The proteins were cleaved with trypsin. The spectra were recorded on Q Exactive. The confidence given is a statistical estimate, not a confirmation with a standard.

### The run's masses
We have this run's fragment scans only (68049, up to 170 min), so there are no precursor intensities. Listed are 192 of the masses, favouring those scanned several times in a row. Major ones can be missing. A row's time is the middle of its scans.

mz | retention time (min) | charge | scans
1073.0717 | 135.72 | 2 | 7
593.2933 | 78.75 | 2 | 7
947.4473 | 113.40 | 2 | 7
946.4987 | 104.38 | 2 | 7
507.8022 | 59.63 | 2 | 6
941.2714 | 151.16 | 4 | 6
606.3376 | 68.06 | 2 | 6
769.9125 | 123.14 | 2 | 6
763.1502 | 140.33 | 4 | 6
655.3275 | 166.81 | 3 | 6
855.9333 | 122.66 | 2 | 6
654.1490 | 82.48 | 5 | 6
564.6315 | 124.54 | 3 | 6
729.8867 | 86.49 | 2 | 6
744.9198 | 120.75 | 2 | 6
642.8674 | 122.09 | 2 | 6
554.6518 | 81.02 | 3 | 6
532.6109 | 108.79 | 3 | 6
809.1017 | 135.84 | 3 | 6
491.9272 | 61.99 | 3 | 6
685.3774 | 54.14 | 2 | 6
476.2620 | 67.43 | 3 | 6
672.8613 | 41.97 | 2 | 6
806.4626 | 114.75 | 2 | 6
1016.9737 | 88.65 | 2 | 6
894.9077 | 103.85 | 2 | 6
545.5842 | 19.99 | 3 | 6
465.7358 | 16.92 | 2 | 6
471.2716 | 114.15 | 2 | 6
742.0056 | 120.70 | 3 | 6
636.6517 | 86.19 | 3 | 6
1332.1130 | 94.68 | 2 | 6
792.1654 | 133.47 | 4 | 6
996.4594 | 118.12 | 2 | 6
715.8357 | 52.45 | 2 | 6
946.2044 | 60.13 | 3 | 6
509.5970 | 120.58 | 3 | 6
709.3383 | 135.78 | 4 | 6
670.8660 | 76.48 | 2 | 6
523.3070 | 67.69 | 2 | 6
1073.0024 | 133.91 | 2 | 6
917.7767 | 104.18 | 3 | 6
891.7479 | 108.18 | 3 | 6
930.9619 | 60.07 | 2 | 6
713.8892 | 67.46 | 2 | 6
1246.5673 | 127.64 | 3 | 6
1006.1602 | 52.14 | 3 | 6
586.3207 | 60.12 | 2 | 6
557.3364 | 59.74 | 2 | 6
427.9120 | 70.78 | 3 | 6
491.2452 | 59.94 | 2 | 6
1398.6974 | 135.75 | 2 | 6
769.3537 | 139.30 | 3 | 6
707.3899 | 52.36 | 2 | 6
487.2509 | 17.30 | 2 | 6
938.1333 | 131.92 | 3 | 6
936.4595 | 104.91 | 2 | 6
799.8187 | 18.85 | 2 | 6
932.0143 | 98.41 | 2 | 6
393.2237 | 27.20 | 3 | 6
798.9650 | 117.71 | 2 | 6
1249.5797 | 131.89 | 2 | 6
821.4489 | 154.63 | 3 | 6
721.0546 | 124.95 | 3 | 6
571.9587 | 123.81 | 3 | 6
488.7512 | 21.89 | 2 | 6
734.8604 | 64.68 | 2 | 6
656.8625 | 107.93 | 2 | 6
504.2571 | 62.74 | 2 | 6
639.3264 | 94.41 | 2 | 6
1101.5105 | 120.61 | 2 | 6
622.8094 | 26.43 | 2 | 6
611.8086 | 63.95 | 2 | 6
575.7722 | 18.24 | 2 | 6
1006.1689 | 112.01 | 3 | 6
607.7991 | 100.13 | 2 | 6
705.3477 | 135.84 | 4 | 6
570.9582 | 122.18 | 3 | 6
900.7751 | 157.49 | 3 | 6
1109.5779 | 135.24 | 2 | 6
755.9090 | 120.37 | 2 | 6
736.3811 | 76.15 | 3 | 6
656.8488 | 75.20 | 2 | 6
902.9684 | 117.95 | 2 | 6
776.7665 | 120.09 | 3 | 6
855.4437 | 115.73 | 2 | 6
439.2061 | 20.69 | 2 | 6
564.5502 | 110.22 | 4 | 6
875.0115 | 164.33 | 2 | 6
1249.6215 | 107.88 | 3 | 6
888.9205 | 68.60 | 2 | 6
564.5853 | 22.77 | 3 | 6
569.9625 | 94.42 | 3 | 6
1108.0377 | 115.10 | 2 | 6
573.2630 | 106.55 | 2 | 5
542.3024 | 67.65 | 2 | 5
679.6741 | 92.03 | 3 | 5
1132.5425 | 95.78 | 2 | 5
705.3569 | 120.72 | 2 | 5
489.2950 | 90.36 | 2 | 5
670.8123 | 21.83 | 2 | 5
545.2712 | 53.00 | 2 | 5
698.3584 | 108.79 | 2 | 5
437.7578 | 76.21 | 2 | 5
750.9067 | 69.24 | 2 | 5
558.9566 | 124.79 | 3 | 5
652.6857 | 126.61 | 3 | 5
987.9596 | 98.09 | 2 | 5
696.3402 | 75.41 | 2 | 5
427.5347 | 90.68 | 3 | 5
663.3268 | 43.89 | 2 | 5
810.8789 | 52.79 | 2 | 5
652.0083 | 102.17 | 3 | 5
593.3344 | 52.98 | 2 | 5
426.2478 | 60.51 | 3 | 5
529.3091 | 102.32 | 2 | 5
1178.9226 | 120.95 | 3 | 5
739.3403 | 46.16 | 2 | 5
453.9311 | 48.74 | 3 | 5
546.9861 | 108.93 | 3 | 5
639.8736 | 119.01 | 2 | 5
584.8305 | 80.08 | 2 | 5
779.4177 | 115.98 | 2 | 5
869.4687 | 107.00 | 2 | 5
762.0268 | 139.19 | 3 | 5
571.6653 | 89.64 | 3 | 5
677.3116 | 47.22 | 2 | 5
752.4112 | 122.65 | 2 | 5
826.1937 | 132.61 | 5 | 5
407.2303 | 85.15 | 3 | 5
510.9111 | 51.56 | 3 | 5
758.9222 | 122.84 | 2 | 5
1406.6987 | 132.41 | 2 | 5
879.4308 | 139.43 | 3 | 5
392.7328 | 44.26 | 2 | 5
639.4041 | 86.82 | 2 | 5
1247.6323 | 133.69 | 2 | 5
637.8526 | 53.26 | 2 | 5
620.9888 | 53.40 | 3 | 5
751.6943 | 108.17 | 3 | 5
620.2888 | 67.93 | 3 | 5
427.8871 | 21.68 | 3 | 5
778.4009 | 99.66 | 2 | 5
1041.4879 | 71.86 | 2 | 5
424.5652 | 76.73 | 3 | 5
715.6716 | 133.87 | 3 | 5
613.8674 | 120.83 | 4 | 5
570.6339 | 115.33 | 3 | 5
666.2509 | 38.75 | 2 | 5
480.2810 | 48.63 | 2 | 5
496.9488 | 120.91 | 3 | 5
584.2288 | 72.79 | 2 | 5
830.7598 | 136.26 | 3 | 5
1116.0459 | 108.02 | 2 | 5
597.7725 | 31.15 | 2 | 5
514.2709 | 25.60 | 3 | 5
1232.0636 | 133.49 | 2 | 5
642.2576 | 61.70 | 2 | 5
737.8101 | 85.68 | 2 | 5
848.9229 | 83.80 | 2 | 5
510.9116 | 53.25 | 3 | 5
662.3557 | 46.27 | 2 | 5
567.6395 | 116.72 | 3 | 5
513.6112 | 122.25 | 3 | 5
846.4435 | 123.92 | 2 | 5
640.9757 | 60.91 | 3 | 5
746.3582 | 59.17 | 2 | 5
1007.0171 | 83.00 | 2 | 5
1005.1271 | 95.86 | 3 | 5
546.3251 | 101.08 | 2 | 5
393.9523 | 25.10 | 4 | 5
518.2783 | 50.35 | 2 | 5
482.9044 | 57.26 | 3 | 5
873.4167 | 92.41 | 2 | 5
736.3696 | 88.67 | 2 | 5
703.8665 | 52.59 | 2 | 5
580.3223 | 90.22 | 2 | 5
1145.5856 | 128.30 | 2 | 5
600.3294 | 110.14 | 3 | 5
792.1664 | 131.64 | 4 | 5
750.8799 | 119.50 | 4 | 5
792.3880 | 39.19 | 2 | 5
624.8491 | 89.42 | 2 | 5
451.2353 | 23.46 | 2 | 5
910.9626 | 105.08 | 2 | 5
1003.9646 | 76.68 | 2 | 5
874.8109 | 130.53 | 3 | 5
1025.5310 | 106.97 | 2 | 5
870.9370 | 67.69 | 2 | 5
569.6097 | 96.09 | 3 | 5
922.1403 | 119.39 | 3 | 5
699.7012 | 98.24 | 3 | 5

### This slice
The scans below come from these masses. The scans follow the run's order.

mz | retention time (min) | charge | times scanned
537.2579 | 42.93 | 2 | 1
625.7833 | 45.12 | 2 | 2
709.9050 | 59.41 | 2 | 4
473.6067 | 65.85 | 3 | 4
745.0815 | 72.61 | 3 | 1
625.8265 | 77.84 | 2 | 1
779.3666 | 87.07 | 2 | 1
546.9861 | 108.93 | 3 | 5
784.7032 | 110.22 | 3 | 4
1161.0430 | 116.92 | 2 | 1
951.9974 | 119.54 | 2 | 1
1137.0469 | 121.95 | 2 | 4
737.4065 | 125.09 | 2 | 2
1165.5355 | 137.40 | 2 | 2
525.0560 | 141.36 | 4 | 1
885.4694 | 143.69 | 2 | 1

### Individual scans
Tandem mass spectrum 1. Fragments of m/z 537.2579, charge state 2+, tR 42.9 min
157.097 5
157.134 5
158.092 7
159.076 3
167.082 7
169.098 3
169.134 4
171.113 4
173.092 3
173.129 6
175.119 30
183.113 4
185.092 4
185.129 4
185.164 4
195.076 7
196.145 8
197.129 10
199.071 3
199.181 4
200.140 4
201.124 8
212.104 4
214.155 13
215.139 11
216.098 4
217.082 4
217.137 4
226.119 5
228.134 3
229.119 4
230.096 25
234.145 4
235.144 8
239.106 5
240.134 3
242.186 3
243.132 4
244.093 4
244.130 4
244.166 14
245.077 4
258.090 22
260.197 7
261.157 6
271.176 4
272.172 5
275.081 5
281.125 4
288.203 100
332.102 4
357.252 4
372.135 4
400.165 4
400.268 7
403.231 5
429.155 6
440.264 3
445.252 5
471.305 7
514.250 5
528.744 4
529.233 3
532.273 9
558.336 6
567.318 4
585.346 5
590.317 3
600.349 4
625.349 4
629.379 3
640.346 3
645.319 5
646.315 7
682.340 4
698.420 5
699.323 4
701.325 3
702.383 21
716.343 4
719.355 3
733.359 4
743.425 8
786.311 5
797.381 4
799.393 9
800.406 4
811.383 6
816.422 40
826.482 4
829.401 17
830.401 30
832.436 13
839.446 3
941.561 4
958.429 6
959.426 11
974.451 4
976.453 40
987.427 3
Possible sequences: {"PC[Carbamidomethyl]NGIEDIR": "99%"}
Fragment annotation: 158.092 [y1-NH3]; 171.113 [internal GI]; 175.119 [y1]; 201.124 [internal DI-CO]; 217.082 [internal ED-CO]; 229.119 [internal DI]; 230.096 [a2]; 245.077 [internal ED]; 258.090 [b2]; 271.176 [y2-NH3]; 275.081 [internal C[Carbamidomethyl]N]; 288.203 [y2]; 332.102 [internal C[Carbamidomethyl]NG]; 372.135 [b3]; 403.231 [y3]; 429.155 [b4]; 528.744 [prec-NH3++]; 532.273 [y4]; 702.383 [y6]; 786.311 [b7]; 799.393 [y7-NH3]; 816.422 [y7]; 959.426 [y8-NH3]; 976.453 [y8]

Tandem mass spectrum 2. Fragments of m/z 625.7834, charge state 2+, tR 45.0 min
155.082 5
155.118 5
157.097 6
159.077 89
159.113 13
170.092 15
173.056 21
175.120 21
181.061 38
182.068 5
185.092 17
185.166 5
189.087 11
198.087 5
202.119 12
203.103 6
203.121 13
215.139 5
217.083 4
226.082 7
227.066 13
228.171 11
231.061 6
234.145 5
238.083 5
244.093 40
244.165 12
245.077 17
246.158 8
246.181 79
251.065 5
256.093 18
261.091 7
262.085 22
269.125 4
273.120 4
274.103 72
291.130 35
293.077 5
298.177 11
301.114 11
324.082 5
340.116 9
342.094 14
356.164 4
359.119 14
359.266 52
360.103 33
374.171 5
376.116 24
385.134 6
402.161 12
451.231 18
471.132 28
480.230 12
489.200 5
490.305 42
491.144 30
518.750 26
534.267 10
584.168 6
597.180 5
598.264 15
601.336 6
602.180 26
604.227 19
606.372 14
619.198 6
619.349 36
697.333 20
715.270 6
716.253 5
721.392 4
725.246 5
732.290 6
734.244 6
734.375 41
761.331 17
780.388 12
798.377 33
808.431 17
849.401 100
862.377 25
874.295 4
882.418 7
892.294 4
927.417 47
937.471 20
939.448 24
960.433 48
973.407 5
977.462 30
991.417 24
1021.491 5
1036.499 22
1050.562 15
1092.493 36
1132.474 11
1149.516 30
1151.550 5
Possible sequences: {"AN[Deamidated]SQDDEMLVK": "90%", "ASN[Deamidated]QDDEMLVK": "5%"}
Fragment annotation (top candidate): 159.077 [a2]; 228.171 [y2-H2O]; 246.181 [y2]; 256.093 [b3-H2O]; 274.103 [b3]; 342.094 [internal DDE-H2O]; 359.119 [internal QDD]; 359.266 [y3]; 360.103 [internal DDE]; 376.116 [internal DEM]; 385.134 [b4-NH3]; 402.161 [b4]; 480.230 [y8-H2O++]; 489.200 [internal DEML]; 490.305 [y4]; 491.144 [internal DDEM]; 601.336 [y5-H2O]; 619.349 [y5]; 734.375 [y6]; 849.401 [y7]; 874.295 [b8-H2O]; 892.294 [b8]; 960.433 [y8-NH3]; 977.462 [y8]

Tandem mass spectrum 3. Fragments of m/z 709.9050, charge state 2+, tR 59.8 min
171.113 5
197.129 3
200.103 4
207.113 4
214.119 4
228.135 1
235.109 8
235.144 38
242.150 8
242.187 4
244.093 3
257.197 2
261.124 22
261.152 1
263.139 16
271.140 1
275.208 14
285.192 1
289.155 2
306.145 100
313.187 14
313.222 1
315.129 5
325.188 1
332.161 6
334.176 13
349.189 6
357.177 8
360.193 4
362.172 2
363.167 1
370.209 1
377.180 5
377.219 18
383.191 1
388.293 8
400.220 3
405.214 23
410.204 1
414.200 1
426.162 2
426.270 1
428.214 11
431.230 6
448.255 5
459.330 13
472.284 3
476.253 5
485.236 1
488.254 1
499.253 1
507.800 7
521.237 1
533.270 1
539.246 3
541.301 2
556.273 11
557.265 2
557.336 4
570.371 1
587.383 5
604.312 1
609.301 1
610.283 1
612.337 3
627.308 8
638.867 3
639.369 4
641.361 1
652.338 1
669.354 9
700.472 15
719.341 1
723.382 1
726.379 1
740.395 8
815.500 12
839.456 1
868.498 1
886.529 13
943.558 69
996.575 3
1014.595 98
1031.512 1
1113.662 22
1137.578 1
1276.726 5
Possible sequences: {"AAYVAGADLQALKK": "99%"}
Fragment annotation: 171.113 [internal VA]; 200.103 [internal QA]; 207.113 [internal AY-CO]; 228.135 [internal VAG]; 235.109 [internal AY]; 235.144 [internal YV-CO]; 242.150 [internal LQ]; 242.187 [internal LK]; 244.093 [internal GAD]; 257.197 [y2-H2O]; 263.139 [internal YV]; 275.208 [y2]; 306.145 [b3]; 313.187 [internal LQA]; 313.222 [internal ALK]; 315.129 [internal AGAD]; 334.176 [internal AYV]; 357.177 [internal DLQ]; 377.219 [a4]; 388.293 [y3]; 405.214 [b4]; 426.270 [internal LQAL]; 428.214 [internal ADLQ]; 448.255 [a5]; 459.330 [y4]; 472.284 [y9++]; 476.253 [b5]; 507.800 [y10++]; 533.270 [b6]; 557.336 [y11++]; 587.383 [y5]; 604.312 [b7]; 638.867 [y12++]; 639.369 [y12++ isotope]; 700.472 [y6]; 719.341 [b8]; 815.500 [y7]; 886.529 [y8]; 943.558 [y9]; 996.575 [y10-H2O]; 1014.595 [y10]; 1031.512 [b11]; 1113.662 [y11]; 1276.726 [y12]

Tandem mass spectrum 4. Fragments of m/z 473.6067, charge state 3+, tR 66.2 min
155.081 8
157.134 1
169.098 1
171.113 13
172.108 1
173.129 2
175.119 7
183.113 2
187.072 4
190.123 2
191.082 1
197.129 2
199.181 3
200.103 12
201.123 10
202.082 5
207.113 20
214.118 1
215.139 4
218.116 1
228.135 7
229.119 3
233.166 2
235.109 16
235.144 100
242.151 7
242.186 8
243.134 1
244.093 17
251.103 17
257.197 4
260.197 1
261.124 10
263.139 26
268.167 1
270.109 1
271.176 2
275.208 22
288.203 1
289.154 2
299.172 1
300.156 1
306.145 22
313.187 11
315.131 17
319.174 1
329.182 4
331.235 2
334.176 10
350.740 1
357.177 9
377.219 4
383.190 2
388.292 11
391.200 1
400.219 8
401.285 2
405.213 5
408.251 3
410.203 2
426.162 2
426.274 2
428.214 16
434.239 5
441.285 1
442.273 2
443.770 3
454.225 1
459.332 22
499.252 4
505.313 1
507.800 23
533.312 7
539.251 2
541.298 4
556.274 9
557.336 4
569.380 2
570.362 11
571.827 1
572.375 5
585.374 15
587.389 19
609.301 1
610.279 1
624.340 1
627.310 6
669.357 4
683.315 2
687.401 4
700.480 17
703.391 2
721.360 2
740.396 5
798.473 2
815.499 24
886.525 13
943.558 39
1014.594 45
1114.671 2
Same neutral mass as scan 3, in a different charge state, but 6 min later. Recurring here: that scan's y3, y4, y5, y7, y9, y10, y10++ and y11++.
Possible sequences: {"AAYVAGADLQALKK": "99%"}
Fragment annotation: 200.103 [internal AGA]; 228.135 [internal VAG]; 244.093 [internal GAD]; 257.197 [y2-H2O]; 275.208 [y2]; 299.172 [internal VAGA]; 300.156 [internal ADL]; 306.145 [b3]; 313.187 [internal LQA]; 315.131 [internal AGAD]; 334.176 [internal AYV]; 350.740 [y6++]; 357.177 [internal DLQ]; 377.219 [a4]; 388.292 [y3]; 391.200 [internal YVAG]; 405.213 [b4]; 408.251 [y7++]; 426.274 [internal LQAL]; 428.214 [internal ADLQ]; 441.285 [internal QALK]; 443.770 [y8++]; 459.332 [y4]; 507.800 [y10++]; 557.336 [y11++]; 570.362 [y5-NH3]; 587.389 [y5]; 798.473 [y7-NH3]; 815.499 [y7]; 943.558 [y9]; 1014.594 [y10]

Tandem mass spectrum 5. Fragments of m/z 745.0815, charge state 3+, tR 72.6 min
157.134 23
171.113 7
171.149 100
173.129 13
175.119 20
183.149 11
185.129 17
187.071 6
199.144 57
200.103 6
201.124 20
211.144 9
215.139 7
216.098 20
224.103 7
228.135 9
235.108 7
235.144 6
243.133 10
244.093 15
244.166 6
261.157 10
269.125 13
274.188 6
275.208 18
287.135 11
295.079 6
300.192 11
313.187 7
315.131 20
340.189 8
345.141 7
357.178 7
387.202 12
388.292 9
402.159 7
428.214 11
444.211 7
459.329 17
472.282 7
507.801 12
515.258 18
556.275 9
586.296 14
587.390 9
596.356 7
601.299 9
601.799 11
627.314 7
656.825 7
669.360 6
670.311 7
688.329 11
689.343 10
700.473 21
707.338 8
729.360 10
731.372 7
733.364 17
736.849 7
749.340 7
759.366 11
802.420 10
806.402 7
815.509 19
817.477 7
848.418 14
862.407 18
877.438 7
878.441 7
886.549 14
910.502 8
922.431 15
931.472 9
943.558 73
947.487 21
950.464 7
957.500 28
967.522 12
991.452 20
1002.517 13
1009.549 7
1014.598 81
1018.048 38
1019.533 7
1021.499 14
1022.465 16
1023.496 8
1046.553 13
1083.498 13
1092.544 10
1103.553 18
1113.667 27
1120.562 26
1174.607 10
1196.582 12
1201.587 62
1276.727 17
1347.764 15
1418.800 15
Compared with scan 4, this peptide measures about 814.42 Da heavier. The peaks in common include scan 4's y2, y3, y4, y5, y9, y10 and y10++. Shifted by that mass: that scan's b3 to 1120.562 (b11 here).
Possible sequences: {"VVTNADSKAAYVAGADLQALKK": "99%"}
Fragment annotation: 157.134 [internal AL-CO]; 171.113 [internal VA]; 171.149 [a2]; 173.129 [internal VT-CO]; 185.129 [internal AL]; 187.071 [internal AD]; 199.144 [b2]; 200.103 [internal QA]; 201.124 [internal VT]; 216.098 [internal TN]; 228.135 [internal VAG]; 235.108 [internal AY]; 244.093 [internal GAD]; 269.125 [internal TNA-H2O]; 275.208 [y2]; 287.135 [internal TNA]; 300.192 [b3]; 313.187 [internal LQA]; 315.131 [internal AGAD]; 357.178 [internal DLQ]; 388.292 [y3]; 428.214 [internal ADLQ]; 459.329 [y4]; 472.282 [y9++]; 507.801 [y10++]; 587.390 [y5]; 670.311 [b7-NH3]; 700.473 [y6]; 910.502 [y18++]; 943.558 [y9]; 957.500 [b10]; 967.522 [y19++]; 1014.598 [y10]; 1018.048 [y20++]; 1113.667 [y11]; 1120.562 [b11]; 1276.727 [y12]; 1347.764 [y13]; 1418.800 [y14]

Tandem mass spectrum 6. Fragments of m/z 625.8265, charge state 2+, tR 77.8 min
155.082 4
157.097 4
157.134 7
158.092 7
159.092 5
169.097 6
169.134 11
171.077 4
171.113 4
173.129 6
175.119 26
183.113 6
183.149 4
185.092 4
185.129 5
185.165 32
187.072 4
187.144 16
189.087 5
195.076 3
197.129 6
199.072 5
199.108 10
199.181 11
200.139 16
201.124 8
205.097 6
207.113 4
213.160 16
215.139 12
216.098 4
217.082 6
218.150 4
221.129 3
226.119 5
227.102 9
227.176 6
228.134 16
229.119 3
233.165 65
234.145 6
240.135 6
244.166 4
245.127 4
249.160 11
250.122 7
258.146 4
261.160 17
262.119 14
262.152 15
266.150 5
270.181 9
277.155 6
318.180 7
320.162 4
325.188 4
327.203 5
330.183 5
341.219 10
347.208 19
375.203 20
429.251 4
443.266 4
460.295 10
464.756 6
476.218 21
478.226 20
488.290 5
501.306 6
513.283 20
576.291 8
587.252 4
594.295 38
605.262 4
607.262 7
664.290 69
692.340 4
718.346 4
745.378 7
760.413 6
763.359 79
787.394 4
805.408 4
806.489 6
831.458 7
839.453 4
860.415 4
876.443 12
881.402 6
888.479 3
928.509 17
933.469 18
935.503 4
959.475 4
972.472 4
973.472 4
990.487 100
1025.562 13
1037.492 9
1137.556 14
Possible sequences: {"LFGGIVGESESR": "98%"}
Fragment annotation: 157.097 [internal VG]; 158.092 [y1-NH3]; 171.113 [internal GI]; 175.119 [y1]; 185.165 [internal IV-CO]; 187.072 [internal GE]; 189.087 [internal ES-CO]; 199.072 [internal ES-H2O]; 205.097 [internal FG]; 213.160 [internal IV]; 217.082 [internal ES]; 228.134 [internal GGI]; 233.165 [a2]; 245.127 [y2-NH3]; 261.160 [b2]; 262.119 [internal FGG]; 262.152 [y2]; 270.181 [internal GIV]; 318.180 [b3]; 327.203 [internal GGIV]; 347.208 [a4]; 375.203 [b4]; 460.295 [a5]; 478.226 [y4]; 488.290 [b5]; 664.290 [y6]; 763.359 [y7]; 876.443 [y8]; 933.469 [y9]; 972.472 [y10-H2O]; 973.472 [y10-H2O isotope]; 990.487 [y10]; 1137.556 [y11]

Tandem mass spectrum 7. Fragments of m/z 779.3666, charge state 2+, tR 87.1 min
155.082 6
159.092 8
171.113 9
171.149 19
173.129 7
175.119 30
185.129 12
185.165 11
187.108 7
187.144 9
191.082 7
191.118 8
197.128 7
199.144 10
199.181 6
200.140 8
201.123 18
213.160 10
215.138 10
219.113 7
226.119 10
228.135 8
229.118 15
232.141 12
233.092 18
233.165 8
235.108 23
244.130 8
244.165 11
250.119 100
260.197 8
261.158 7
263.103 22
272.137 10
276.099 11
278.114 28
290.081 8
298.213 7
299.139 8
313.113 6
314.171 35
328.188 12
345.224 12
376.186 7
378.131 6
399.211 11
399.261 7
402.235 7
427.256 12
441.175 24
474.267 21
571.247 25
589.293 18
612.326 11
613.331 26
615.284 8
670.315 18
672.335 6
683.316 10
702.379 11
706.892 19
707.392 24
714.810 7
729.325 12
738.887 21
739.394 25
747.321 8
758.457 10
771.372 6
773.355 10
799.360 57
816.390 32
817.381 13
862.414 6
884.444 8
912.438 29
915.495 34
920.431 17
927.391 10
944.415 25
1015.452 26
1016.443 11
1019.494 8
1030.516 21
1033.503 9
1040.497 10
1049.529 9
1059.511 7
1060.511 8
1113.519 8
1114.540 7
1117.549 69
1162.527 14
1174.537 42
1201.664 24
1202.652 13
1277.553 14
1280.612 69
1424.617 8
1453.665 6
Possible sequences: {"NYYSDVNIDEIGR": "99%"}
Fragment annotation: 175.119 [y1]; 232.141 [y2]; 250.119 [a2]; 278.114 [b2]; 345.224 [y3]; 441.175 [b3]; 474.267 [y4]; 589.293 [y5]; 702.379 [y6]; 915.495 [y8]; 1030.516 [y9]; 1117.549 [y10]; 1280.612 [y11]

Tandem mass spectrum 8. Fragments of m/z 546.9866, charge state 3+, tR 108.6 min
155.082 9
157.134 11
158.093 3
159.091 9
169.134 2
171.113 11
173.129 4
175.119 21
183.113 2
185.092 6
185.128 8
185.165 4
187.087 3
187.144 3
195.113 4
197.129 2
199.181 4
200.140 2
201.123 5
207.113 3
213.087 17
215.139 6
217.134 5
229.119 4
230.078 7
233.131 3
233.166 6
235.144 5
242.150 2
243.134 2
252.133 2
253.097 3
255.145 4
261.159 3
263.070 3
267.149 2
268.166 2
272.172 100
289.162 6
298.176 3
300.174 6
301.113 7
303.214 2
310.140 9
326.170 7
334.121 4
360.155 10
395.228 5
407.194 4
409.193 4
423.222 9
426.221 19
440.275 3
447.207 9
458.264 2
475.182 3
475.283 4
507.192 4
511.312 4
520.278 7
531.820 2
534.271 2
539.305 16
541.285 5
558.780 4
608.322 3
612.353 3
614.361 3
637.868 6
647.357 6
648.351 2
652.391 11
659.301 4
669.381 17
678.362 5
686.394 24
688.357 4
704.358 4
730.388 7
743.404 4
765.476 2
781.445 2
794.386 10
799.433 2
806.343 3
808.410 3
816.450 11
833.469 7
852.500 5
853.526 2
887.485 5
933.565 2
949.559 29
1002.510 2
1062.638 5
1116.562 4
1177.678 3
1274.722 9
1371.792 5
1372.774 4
Possible sequences: {"LGPPPDLPSLLLHNR": "50%", "IGPPPDLPSLLLHNR": "50%"}
Fragment annotation (top candidate): 158.093 [y1-NH3]; 171.113 [b2]; 175.119 [y1]; 252.133 [internal GPP]; 268.166 [b3]; 289.162 [y2]; 298.176 [internal LPS]; 310.140 [internal PPD]; 326.170 [internal PDL]; 407.194 [internal PPPD]; 409.193 [y3-NH3]; 423.222 [internal PPDL]; 426.221 [y3]; 475.283 [y8++]; 520.278 [internal PPPDL]; 531.820 [y9++]; 539.305 [y4]; 637.868 [y11++]; 652.391 [y5]; 686.394 [y12++]; 765.476 [y6]; 852.500 [y7]; 949.559 [y8]; 1062.638 [y9]; 1177.678 [y10]; 1274.722 [y11]; 1371.792 [y12]

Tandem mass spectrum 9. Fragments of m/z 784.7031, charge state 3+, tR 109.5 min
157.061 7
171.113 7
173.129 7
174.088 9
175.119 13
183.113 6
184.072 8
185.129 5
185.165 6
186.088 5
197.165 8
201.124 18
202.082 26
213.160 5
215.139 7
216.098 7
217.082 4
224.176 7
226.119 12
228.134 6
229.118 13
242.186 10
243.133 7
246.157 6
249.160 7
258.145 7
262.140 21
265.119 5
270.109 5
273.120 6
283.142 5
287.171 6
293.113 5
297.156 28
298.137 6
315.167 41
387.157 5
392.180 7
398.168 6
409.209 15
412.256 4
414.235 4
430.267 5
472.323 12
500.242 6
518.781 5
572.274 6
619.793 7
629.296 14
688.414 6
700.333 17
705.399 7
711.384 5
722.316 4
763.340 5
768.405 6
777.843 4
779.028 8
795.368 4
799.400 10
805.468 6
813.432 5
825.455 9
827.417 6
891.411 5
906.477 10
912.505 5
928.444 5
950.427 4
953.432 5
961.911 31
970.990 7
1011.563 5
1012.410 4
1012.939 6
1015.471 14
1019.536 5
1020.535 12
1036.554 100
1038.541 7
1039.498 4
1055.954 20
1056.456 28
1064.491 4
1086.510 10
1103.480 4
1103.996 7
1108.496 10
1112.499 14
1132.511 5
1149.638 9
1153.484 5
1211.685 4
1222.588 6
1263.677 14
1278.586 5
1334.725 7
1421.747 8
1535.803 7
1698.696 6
Possible sequences: unidentified

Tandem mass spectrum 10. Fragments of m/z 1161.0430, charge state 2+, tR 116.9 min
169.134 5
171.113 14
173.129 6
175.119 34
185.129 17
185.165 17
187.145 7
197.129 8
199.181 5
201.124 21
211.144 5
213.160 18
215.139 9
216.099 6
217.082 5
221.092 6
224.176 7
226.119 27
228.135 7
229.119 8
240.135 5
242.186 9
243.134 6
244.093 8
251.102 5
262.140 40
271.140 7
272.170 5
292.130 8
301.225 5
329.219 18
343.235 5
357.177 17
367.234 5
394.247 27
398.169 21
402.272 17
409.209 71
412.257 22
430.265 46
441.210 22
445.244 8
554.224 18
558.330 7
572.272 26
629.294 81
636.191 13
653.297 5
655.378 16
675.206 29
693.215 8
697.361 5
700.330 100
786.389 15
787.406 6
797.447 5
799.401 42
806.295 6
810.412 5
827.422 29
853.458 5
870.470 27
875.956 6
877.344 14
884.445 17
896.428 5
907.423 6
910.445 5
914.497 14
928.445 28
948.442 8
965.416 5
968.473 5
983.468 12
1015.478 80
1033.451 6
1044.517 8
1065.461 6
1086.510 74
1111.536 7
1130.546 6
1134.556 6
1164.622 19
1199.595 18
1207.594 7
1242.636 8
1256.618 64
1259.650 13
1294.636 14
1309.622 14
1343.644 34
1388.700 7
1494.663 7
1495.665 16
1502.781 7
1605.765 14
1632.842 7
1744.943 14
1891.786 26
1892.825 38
Possible sequences: {"KLSTPQGDC[Trioxidation]SGLASEVAGYFDK": "90%"}
Fragment annotation: 171.113 [internal GL]; 173.129 [internal LS-CO]; 185.129 [internal LA]; 201.124 [internal LS]; 217.082 [internal SE]; 221.092 [internal GY]; 224.176 [b2-H2O]; 226.119 [internal PQ]; 228.135 [internal VAG]; 229.119 [internal EV]; 242.186 [b2]; 262.140 [y2]; 292.130 [internal AGY]; 301.225 [a3]; 329.219 [b3]; 357.177 [internal EVAG]; 398.169 [internal PQGD]; 402.272 [a4]; 409.209 [y3]; 412.257 [b4-H2O]; 430.265 [b4]; 572.272 [y4]; 629.294 [y5]; 636.191 [internal PQGDC[Trioxidation]S]; 655.378 [b6]; 700.330 [y6]; 799.401 [y7]; 827.422 [b8]; 928.445 [y8]; 1015.478 [y9]; 1065.461 [b10]; 1086.510 [y10]; 1199.595 [y11]; 1256.618 [y12]; 1343.644 [y13]; 1891.786 [y18]

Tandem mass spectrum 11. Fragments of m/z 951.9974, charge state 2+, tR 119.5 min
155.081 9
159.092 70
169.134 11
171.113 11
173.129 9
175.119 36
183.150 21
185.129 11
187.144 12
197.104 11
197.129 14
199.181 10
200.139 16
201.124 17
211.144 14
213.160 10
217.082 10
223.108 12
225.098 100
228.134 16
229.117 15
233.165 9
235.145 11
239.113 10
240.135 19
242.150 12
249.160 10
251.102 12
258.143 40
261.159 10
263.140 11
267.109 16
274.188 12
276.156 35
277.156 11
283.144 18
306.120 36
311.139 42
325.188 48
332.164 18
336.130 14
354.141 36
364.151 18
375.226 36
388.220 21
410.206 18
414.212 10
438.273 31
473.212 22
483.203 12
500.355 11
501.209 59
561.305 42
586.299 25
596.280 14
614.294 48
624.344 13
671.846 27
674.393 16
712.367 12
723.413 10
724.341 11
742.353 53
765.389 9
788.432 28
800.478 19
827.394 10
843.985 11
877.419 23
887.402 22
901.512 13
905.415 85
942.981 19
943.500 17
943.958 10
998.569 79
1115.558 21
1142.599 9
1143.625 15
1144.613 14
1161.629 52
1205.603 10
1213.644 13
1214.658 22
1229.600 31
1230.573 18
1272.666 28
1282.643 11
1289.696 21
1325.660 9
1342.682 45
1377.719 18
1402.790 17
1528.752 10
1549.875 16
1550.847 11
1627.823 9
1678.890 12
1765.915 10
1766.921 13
Possible sequences: {"HSEFIQYPINLWVEK": "99%"}
Fragment annotation: 159.092 [immonium W]; 183.150 [internal PI-CO]; 197.104 [a2]; 200.139 [internal IN-CO]; 201.124 [internal VE-CO]; 211.144 [internal PI]; 217.082 [internal SE]; 225.098 [b2]; 228.134 [internal IN]; 229.117 [internal VE]; 233.165 [internal FI-CO]; 242.150 [internal IQ]; 258.143 [y2-H2O]; 261.159 [internal FI]; 276.156 [y2]; 325.188 [internal PIN]; 336.130 [b3-H2O]; 354.141 [b3]; 364.151 [internal SEF]; 375.226 [y3]; 414.212 [internal NLW]; 438.273 [internal PINL]; 473.212 [a4]; 483.203 [b4-H2O]; 501.209 [b4]; 561.305 [y4]; 586.299 [a5]; 596.280 [b5-H2O]; 614.294 [b5]; 671.846 [b11++]; 674.393 [y5]; 724.341 [b6-H2O]; 742.353 [b6]; 788.432 [y6]; 877.419 [a7]; 887.402 [b7-H2O]; 901.512 [y7]; 905.415 [b7]; 942.981 [prec-H2O++]; 998.569 [y8]; 1115.558 [b9]; 1143.625 [y9-H2O]; 1144.613 [y9-NH3]; 1161.629 [y9]; 1229.600 [b10]; 1272.666 [y10-NH3]; 1289.696 [y10]; 1325.660 [b11-NH3]; 1342.682 [b11]; 1402.790 [y11]; 1528.752 [b12]; 1627.823 [b13]; 1678.890 [y13]; 1765.915 [y14]; 1766.921 [y14 isotope]

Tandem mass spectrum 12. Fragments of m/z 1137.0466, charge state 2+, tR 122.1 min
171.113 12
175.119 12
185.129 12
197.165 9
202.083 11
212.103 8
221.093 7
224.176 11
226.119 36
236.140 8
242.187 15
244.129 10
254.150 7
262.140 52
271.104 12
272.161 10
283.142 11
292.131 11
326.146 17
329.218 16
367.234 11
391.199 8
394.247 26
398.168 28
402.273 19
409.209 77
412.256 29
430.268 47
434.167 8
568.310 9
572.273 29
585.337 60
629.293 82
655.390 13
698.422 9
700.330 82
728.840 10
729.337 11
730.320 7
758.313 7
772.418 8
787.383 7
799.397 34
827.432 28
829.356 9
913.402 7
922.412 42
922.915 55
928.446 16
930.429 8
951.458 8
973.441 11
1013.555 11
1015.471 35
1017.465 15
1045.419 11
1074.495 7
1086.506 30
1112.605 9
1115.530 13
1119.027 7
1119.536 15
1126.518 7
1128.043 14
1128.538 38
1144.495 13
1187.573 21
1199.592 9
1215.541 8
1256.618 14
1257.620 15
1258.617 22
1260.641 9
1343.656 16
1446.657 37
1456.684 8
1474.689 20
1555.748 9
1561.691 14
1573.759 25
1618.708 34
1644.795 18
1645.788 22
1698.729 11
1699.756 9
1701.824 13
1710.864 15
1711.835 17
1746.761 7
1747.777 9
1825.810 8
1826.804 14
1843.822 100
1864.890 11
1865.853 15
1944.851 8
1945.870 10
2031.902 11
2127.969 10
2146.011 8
Against scan 10, the neutral mass is about 47.99 Da lighter. Recurring here: that scan's y6, y7, y8, y9, y10, y11, y12 and y13. Shifted by that mass: that scan's b10 to 1017.465, y18 to 1843.822.
Possible sequences: {"KLSTPQGDCSGLASEVAGYFDK": "99%"}
Fragment annotation: 171.113 [internal GL]; 185.129 [internal LA]; 221.093 [internal GY]; 224.176 [b2-H2O]; 226.119 [internal PQ]; 242.187 [b2]; 244.129 [y2-H2O]; 254.150 [internal LAS-H2O]; 262.140 [y2]; 272.161 [internal LAS]; 283.142 [internal PQG]; 292.131 [internal AGY]; 329.218 [b3]; 391.199 [y3-H2O]; 398.168 [internal PQGD]; 402.273 [a4]; 409.209 [y3]; 412.256 [b4-H2O]; 430.268 [b4]; 572.273 [y4]; 629.293 [y5]; 700.330 [y6]; 728.840 [b15-H2O++]; 729.337 [b15-NH3++]; 787.383 [b16++]; 799.397 [y7]; 827.432 [b8]; 913.402 [b9-NH3]; 922.412 [y18++]; 922.915 [y18++ isotope]; 928.446 [y8]; 930.429 [b9]; 1015.471 [y9]; 1017.465 [b10]; 1074.495 [b11]; 1086.506 [y10]; 1128.043 [prec-H2O++]; 1128.538 [prec-NH3++]; 1187.573 [b12]; 1199.592 [y11]; 1256.618 [y12]; 1257.620 [y12 isotope]; 1258.617 [b13]; 1343.656 [y13]; 1446.657 [y14]; 1456.684 [b15-H2O]; 1474.689 [b15]; 1555.748 [b16-H2O]; 1561.691 [y15]; 1573.759 [b16]; 1618.708 [y16]; 1644.795 [b17]; 1645.788 [b17 isotope]; 1701.824 [b18]; 1746.761 [y17]; 1747.777 [y17 isotope]; 1825.810 [y18-H2O]; 1826.804 [y18-NH3]; 1843.822 [y18]; 1864.890 [b19]; 1944.851 [y19]; 1945.870 [y19 isotope]; 2031.902 [y20]; 2127.969 [y21-NH3]

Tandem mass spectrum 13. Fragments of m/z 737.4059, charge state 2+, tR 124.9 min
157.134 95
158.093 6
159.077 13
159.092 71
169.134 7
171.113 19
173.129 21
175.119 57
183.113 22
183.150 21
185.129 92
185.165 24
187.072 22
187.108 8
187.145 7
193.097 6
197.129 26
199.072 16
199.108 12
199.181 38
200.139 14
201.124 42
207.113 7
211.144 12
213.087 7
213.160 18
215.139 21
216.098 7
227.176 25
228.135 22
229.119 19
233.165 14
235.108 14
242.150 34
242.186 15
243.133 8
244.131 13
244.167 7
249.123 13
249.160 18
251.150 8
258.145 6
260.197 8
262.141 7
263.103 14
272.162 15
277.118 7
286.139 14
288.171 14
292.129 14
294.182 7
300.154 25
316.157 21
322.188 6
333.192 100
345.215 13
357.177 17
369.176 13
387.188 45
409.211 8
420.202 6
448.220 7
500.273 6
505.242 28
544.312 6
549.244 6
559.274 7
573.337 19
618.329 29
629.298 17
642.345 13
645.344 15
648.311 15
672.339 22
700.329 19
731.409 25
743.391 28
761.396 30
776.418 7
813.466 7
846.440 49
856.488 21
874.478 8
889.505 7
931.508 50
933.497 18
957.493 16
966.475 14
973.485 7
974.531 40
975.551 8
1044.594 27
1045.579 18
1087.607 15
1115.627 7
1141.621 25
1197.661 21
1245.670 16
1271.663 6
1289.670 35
Possible sequences: {"GELQLGILVENMR as its M+2 isotope": "95%"}
Fragment annotation: 158.093 [y1-NH3]; 159.077 [a2]; 175.119 [y1]; 187.072 [b2]; 272.162 [a3]; 300.154 [b3]; 420.202 [y3]; 549.244 [y4]; 648.311 [y5]; 743.391 [y6-H2O]; 761.396 [y6]; 856.488 [y7-H2O]; 874.478 [y7]; 931.508 [y8]; 1044.594 [y9]

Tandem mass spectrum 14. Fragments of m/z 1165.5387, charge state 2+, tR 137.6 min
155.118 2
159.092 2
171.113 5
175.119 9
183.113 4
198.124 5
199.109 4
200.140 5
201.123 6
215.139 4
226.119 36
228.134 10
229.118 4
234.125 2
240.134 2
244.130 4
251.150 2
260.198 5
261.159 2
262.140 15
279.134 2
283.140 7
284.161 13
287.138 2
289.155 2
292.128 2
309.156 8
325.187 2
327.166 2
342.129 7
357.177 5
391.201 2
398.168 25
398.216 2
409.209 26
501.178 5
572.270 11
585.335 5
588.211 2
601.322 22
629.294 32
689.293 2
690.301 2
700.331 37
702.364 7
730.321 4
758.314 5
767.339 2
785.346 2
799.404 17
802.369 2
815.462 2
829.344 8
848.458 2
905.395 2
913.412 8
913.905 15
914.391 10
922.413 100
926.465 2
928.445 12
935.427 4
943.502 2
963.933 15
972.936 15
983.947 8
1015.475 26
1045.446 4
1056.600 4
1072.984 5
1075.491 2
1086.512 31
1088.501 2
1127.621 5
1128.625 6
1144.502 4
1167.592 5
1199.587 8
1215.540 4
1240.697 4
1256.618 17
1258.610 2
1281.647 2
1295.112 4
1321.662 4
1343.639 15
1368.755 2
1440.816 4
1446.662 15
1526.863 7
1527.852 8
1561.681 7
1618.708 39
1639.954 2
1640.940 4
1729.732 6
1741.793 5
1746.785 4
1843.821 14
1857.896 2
Compared with scan 12, the neutral mass is about 56.98 Da heavier. The peaks in common include that scan's y6, y7, y8, y9, y10, y11, y12 and y13. Moved by the same mass: that scan's y15 to 1618.708.
Possible sequences: {"KLSTPQGDC[Carbamidomethyl]SGLASEVAGYFDK": "90%"}
Fragment annotation: 228.134 [internal VAG]; 244.130 [y2-H2O]; 262.140 [y2]; 283.140 [internal PQG]; 292.128 [internal AGY]; 309.156 [internal TPQ-H2O]; 327.166 [internal TPQ]; 357.177 [internal EVAG]; 391.201 [y3-H2O]; 398.168 [internal PQGD]; 409.209 [y3]; 572.270 [y4]; 629.294 [y5]; 700.331 [y6]; 799.404 [y7]; 928.445 [y8]; 1015.475 [y9]; 1086.512 [y10]; 1199.587 [y11]; 1256.618 [y12]; 1343.639 [y13]; 1618.708 [y15]

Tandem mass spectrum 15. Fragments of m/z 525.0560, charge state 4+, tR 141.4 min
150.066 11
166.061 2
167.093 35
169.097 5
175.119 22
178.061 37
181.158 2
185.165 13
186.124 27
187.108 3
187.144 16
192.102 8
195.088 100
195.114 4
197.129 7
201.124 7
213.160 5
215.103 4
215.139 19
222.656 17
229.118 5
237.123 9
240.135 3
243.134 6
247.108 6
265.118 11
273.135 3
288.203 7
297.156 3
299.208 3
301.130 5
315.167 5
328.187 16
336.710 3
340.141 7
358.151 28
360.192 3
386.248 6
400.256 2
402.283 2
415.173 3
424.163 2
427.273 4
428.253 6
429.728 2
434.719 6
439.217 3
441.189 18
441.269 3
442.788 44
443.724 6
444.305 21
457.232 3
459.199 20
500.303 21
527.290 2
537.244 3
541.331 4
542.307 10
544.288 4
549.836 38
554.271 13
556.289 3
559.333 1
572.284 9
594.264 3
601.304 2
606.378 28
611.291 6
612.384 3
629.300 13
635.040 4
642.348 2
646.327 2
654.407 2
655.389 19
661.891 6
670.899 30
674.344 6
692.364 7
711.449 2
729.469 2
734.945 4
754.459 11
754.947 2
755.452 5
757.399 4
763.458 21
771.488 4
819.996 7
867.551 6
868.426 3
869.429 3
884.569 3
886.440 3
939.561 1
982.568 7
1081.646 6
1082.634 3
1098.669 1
Possible sequences: {"GHYTIGKEIVDLVLDRIR": "99%"}
Fragment annotation: 167.093 [a2]; 175.119 [y1]; 185.165 [internal IV-CO]; 186.124 [internal GK]; 187.108 [internal VD-CO]; 187.144 [internal TI-CO]; 195.088 [b2]; 197.129 [internal TI-H2O]; 201.124 [internal DL-CO]; 213.160 [internal IV]; 215.103 [internal VD]; 215.139 [internal TI]; 222.656 [y3++]; 229.118 [internal DL]; 237.123 [internal YT-CO]; 243.134 [internal EI]; 247.108 [internal YT-H2O]; 265.118 [internal YT]; 273.135 [internal HY-CO]; 288.203 [y2]; 297.156 [internal GKE-H2O]; 299.208 [internal IGK]; 301.130 [internal HY]; 315.167 [internal GKE]; 328.187 [internal IVD]; 336.710 [y5++]; 340.141 [b3-H2O]; 358.151 [b3]; 386.248 [y6++]; 400.256 [internal TIGK]; 428.253 [internal IGKE]; 434.719 [b8-H2O++]; 441.189 [b4-H2O]; 441.269 [internal IVDL]; 442.788 [y7++]; 443.724 [b8++]; 444.305 [y3]; 457.232 [internal EIVD]; 459.199 [b4]; 500.303 [y8++]; 542.307 [y4-NH3]; 544.288 [a5]; 549.836 [y9++]; 554.271 [b5-H2O]; 559.333 [y4]; 572.284 [b5]; 606.378 [y10++]; 611.291 [b6-H2O]; 629.300 [b6]; 635.040 [y16+++]; 654.407 [y5-H2O]; 655.389 [y5-NH3]; 661.891 [y11-H2O++]; 670.899 [y11++]; 734.945 [y12++]; 754.459 [y6-NH3]; 754.947 [y13-NH3++]; 757.399 [b7]; 763.458 [y13++]; 771.488 [y6]; 819.996 [y14++]; 868.426 [b8-H2O]; 869.429 [b8-H2O isotope]; 884.569 [y7]; 886.440 [b8]; 982.568 [y8-NH3]; 1081.646 [y9-NH3]; 1098.669 [y9]

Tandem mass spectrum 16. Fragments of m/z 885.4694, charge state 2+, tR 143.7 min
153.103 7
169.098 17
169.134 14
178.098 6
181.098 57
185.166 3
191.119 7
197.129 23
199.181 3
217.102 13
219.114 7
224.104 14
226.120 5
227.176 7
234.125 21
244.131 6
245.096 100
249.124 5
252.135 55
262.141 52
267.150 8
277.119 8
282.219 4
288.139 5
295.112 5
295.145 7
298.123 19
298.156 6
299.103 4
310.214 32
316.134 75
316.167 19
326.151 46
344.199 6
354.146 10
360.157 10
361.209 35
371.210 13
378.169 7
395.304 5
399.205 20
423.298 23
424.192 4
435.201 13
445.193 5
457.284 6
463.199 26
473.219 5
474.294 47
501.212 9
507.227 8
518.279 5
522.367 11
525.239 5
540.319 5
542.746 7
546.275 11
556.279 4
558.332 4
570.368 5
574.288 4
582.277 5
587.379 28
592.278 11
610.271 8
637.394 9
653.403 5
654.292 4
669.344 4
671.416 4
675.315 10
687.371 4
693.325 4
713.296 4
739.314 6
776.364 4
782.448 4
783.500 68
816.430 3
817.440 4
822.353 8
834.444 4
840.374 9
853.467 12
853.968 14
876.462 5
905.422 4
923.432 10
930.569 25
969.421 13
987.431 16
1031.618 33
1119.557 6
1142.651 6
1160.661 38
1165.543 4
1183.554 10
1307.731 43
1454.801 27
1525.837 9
Possible sequences: {"M[Oxidation]PAFFETFPVILVDK": "99%"}
Fragment annotation: 169.098 [internal PA]; 169.134 [internal PV-CO]; 181.098 [b2-CH4SO]; 191.119 [internal AF-CO]; 197.129 [internal PV]; 199.181 [internal IL-CO]; 217.102 [a2]; 219.114 [internal AF]; 227.176 [internal IL]; 244.131 [y2-H2O]; 245.096 [b2]; 249.124 [internal TF]; 252.135 [b3-CH4SO]; 262.141 [y2]; 267.150 [internal FF-CO]; 277.119 [internal FE]; 288.139 [a3]; 295.145 [internal FF]; 298.123 [b3-H2O]; 310.214 [internal PVI]; 316.134 [b3]; 316.167 [internal PAF]; 344.199 [internal FPV]; 360.157 [internal FET-H2O]; 361.209 [y3]; 378.169 [internal FET]; 399.205 [b4-CH4SO]; 423.298 [internal PVIL]; 445.193 [b4-H2O]; 457.284 [internal FPVI]; 463.199 [b4]; 474.294 [y4]; 522.367 [internal PVILV]; 525.239 [internal FFET]; 546.275 [b5-CH4SO]; 582.277 [a5]; 587.379 [y5]; 592.278 [internal PAFFE]; 610.271 [b5]; 637.394 [internal PVILVD]; 675.315 [b6-CH4SO]; 693.325 [internal PAFFET]; 739.314 [b6]; 776.364 [b7-CH4SO]; 783.500 [y7]; 822.353 [b7-H2O]; 853.467 [prec-CH4SO++]; 853.968 [prec-CH4SO++ isotope]; 876.462 [prec-H2O++]; 923.432 [b8-CH4SO]; 930.569 [y8]; 969.421 [b8-H2O]; 987.431 [b8]; 1031.618 [y9]; 1119.557 [b10-CH4SO]; 1142.651 [y10-H2O]; 1160.661 [y10]; 1165.543 [b10-H2O]; 1183.554 [b10]; 1307.731 [y11]; 1454.801 [y12]; 1525.837 [y13]

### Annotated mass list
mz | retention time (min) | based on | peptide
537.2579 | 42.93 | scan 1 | PC[Carbamidomethyl]NGIEDIR
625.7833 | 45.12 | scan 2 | AN[Deamidated]SQDDEMLVK
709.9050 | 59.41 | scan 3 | AAYVAGADLQALKK
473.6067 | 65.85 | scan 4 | AAYVAGADLQALKK
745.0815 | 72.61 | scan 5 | VVTNADSKAAYVAGADLQALKK
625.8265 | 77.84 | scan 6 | LFGGIVGESESR
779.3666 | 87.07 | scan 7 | NYYSDVNIDEIGR
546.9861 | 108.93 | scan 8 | LGPPPDLPSLLLHNR (I or L uncertain)
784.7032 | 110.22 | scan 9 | unknown
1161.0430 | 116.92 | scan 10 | KLSTPQGDC[Trioxidation]SGLASEVAGYFDK
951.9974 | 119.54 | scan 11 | HSEFIQYPINLWVEK
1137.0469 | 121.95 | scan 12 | KLSTPQGDCSGLASEVAGYFDK
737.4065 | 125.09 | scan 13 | GELQLGILVENMR as its M+2 isotope
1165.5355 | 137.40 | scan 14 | KLSTPQGDC[Carbamidomethyl]SGLASEVAGYFDK
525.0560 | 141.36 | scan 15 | GHYTIGKEIVDLVLDRIR
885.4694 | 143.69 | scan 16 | M[Oxidation]PAFFETFPVILVDK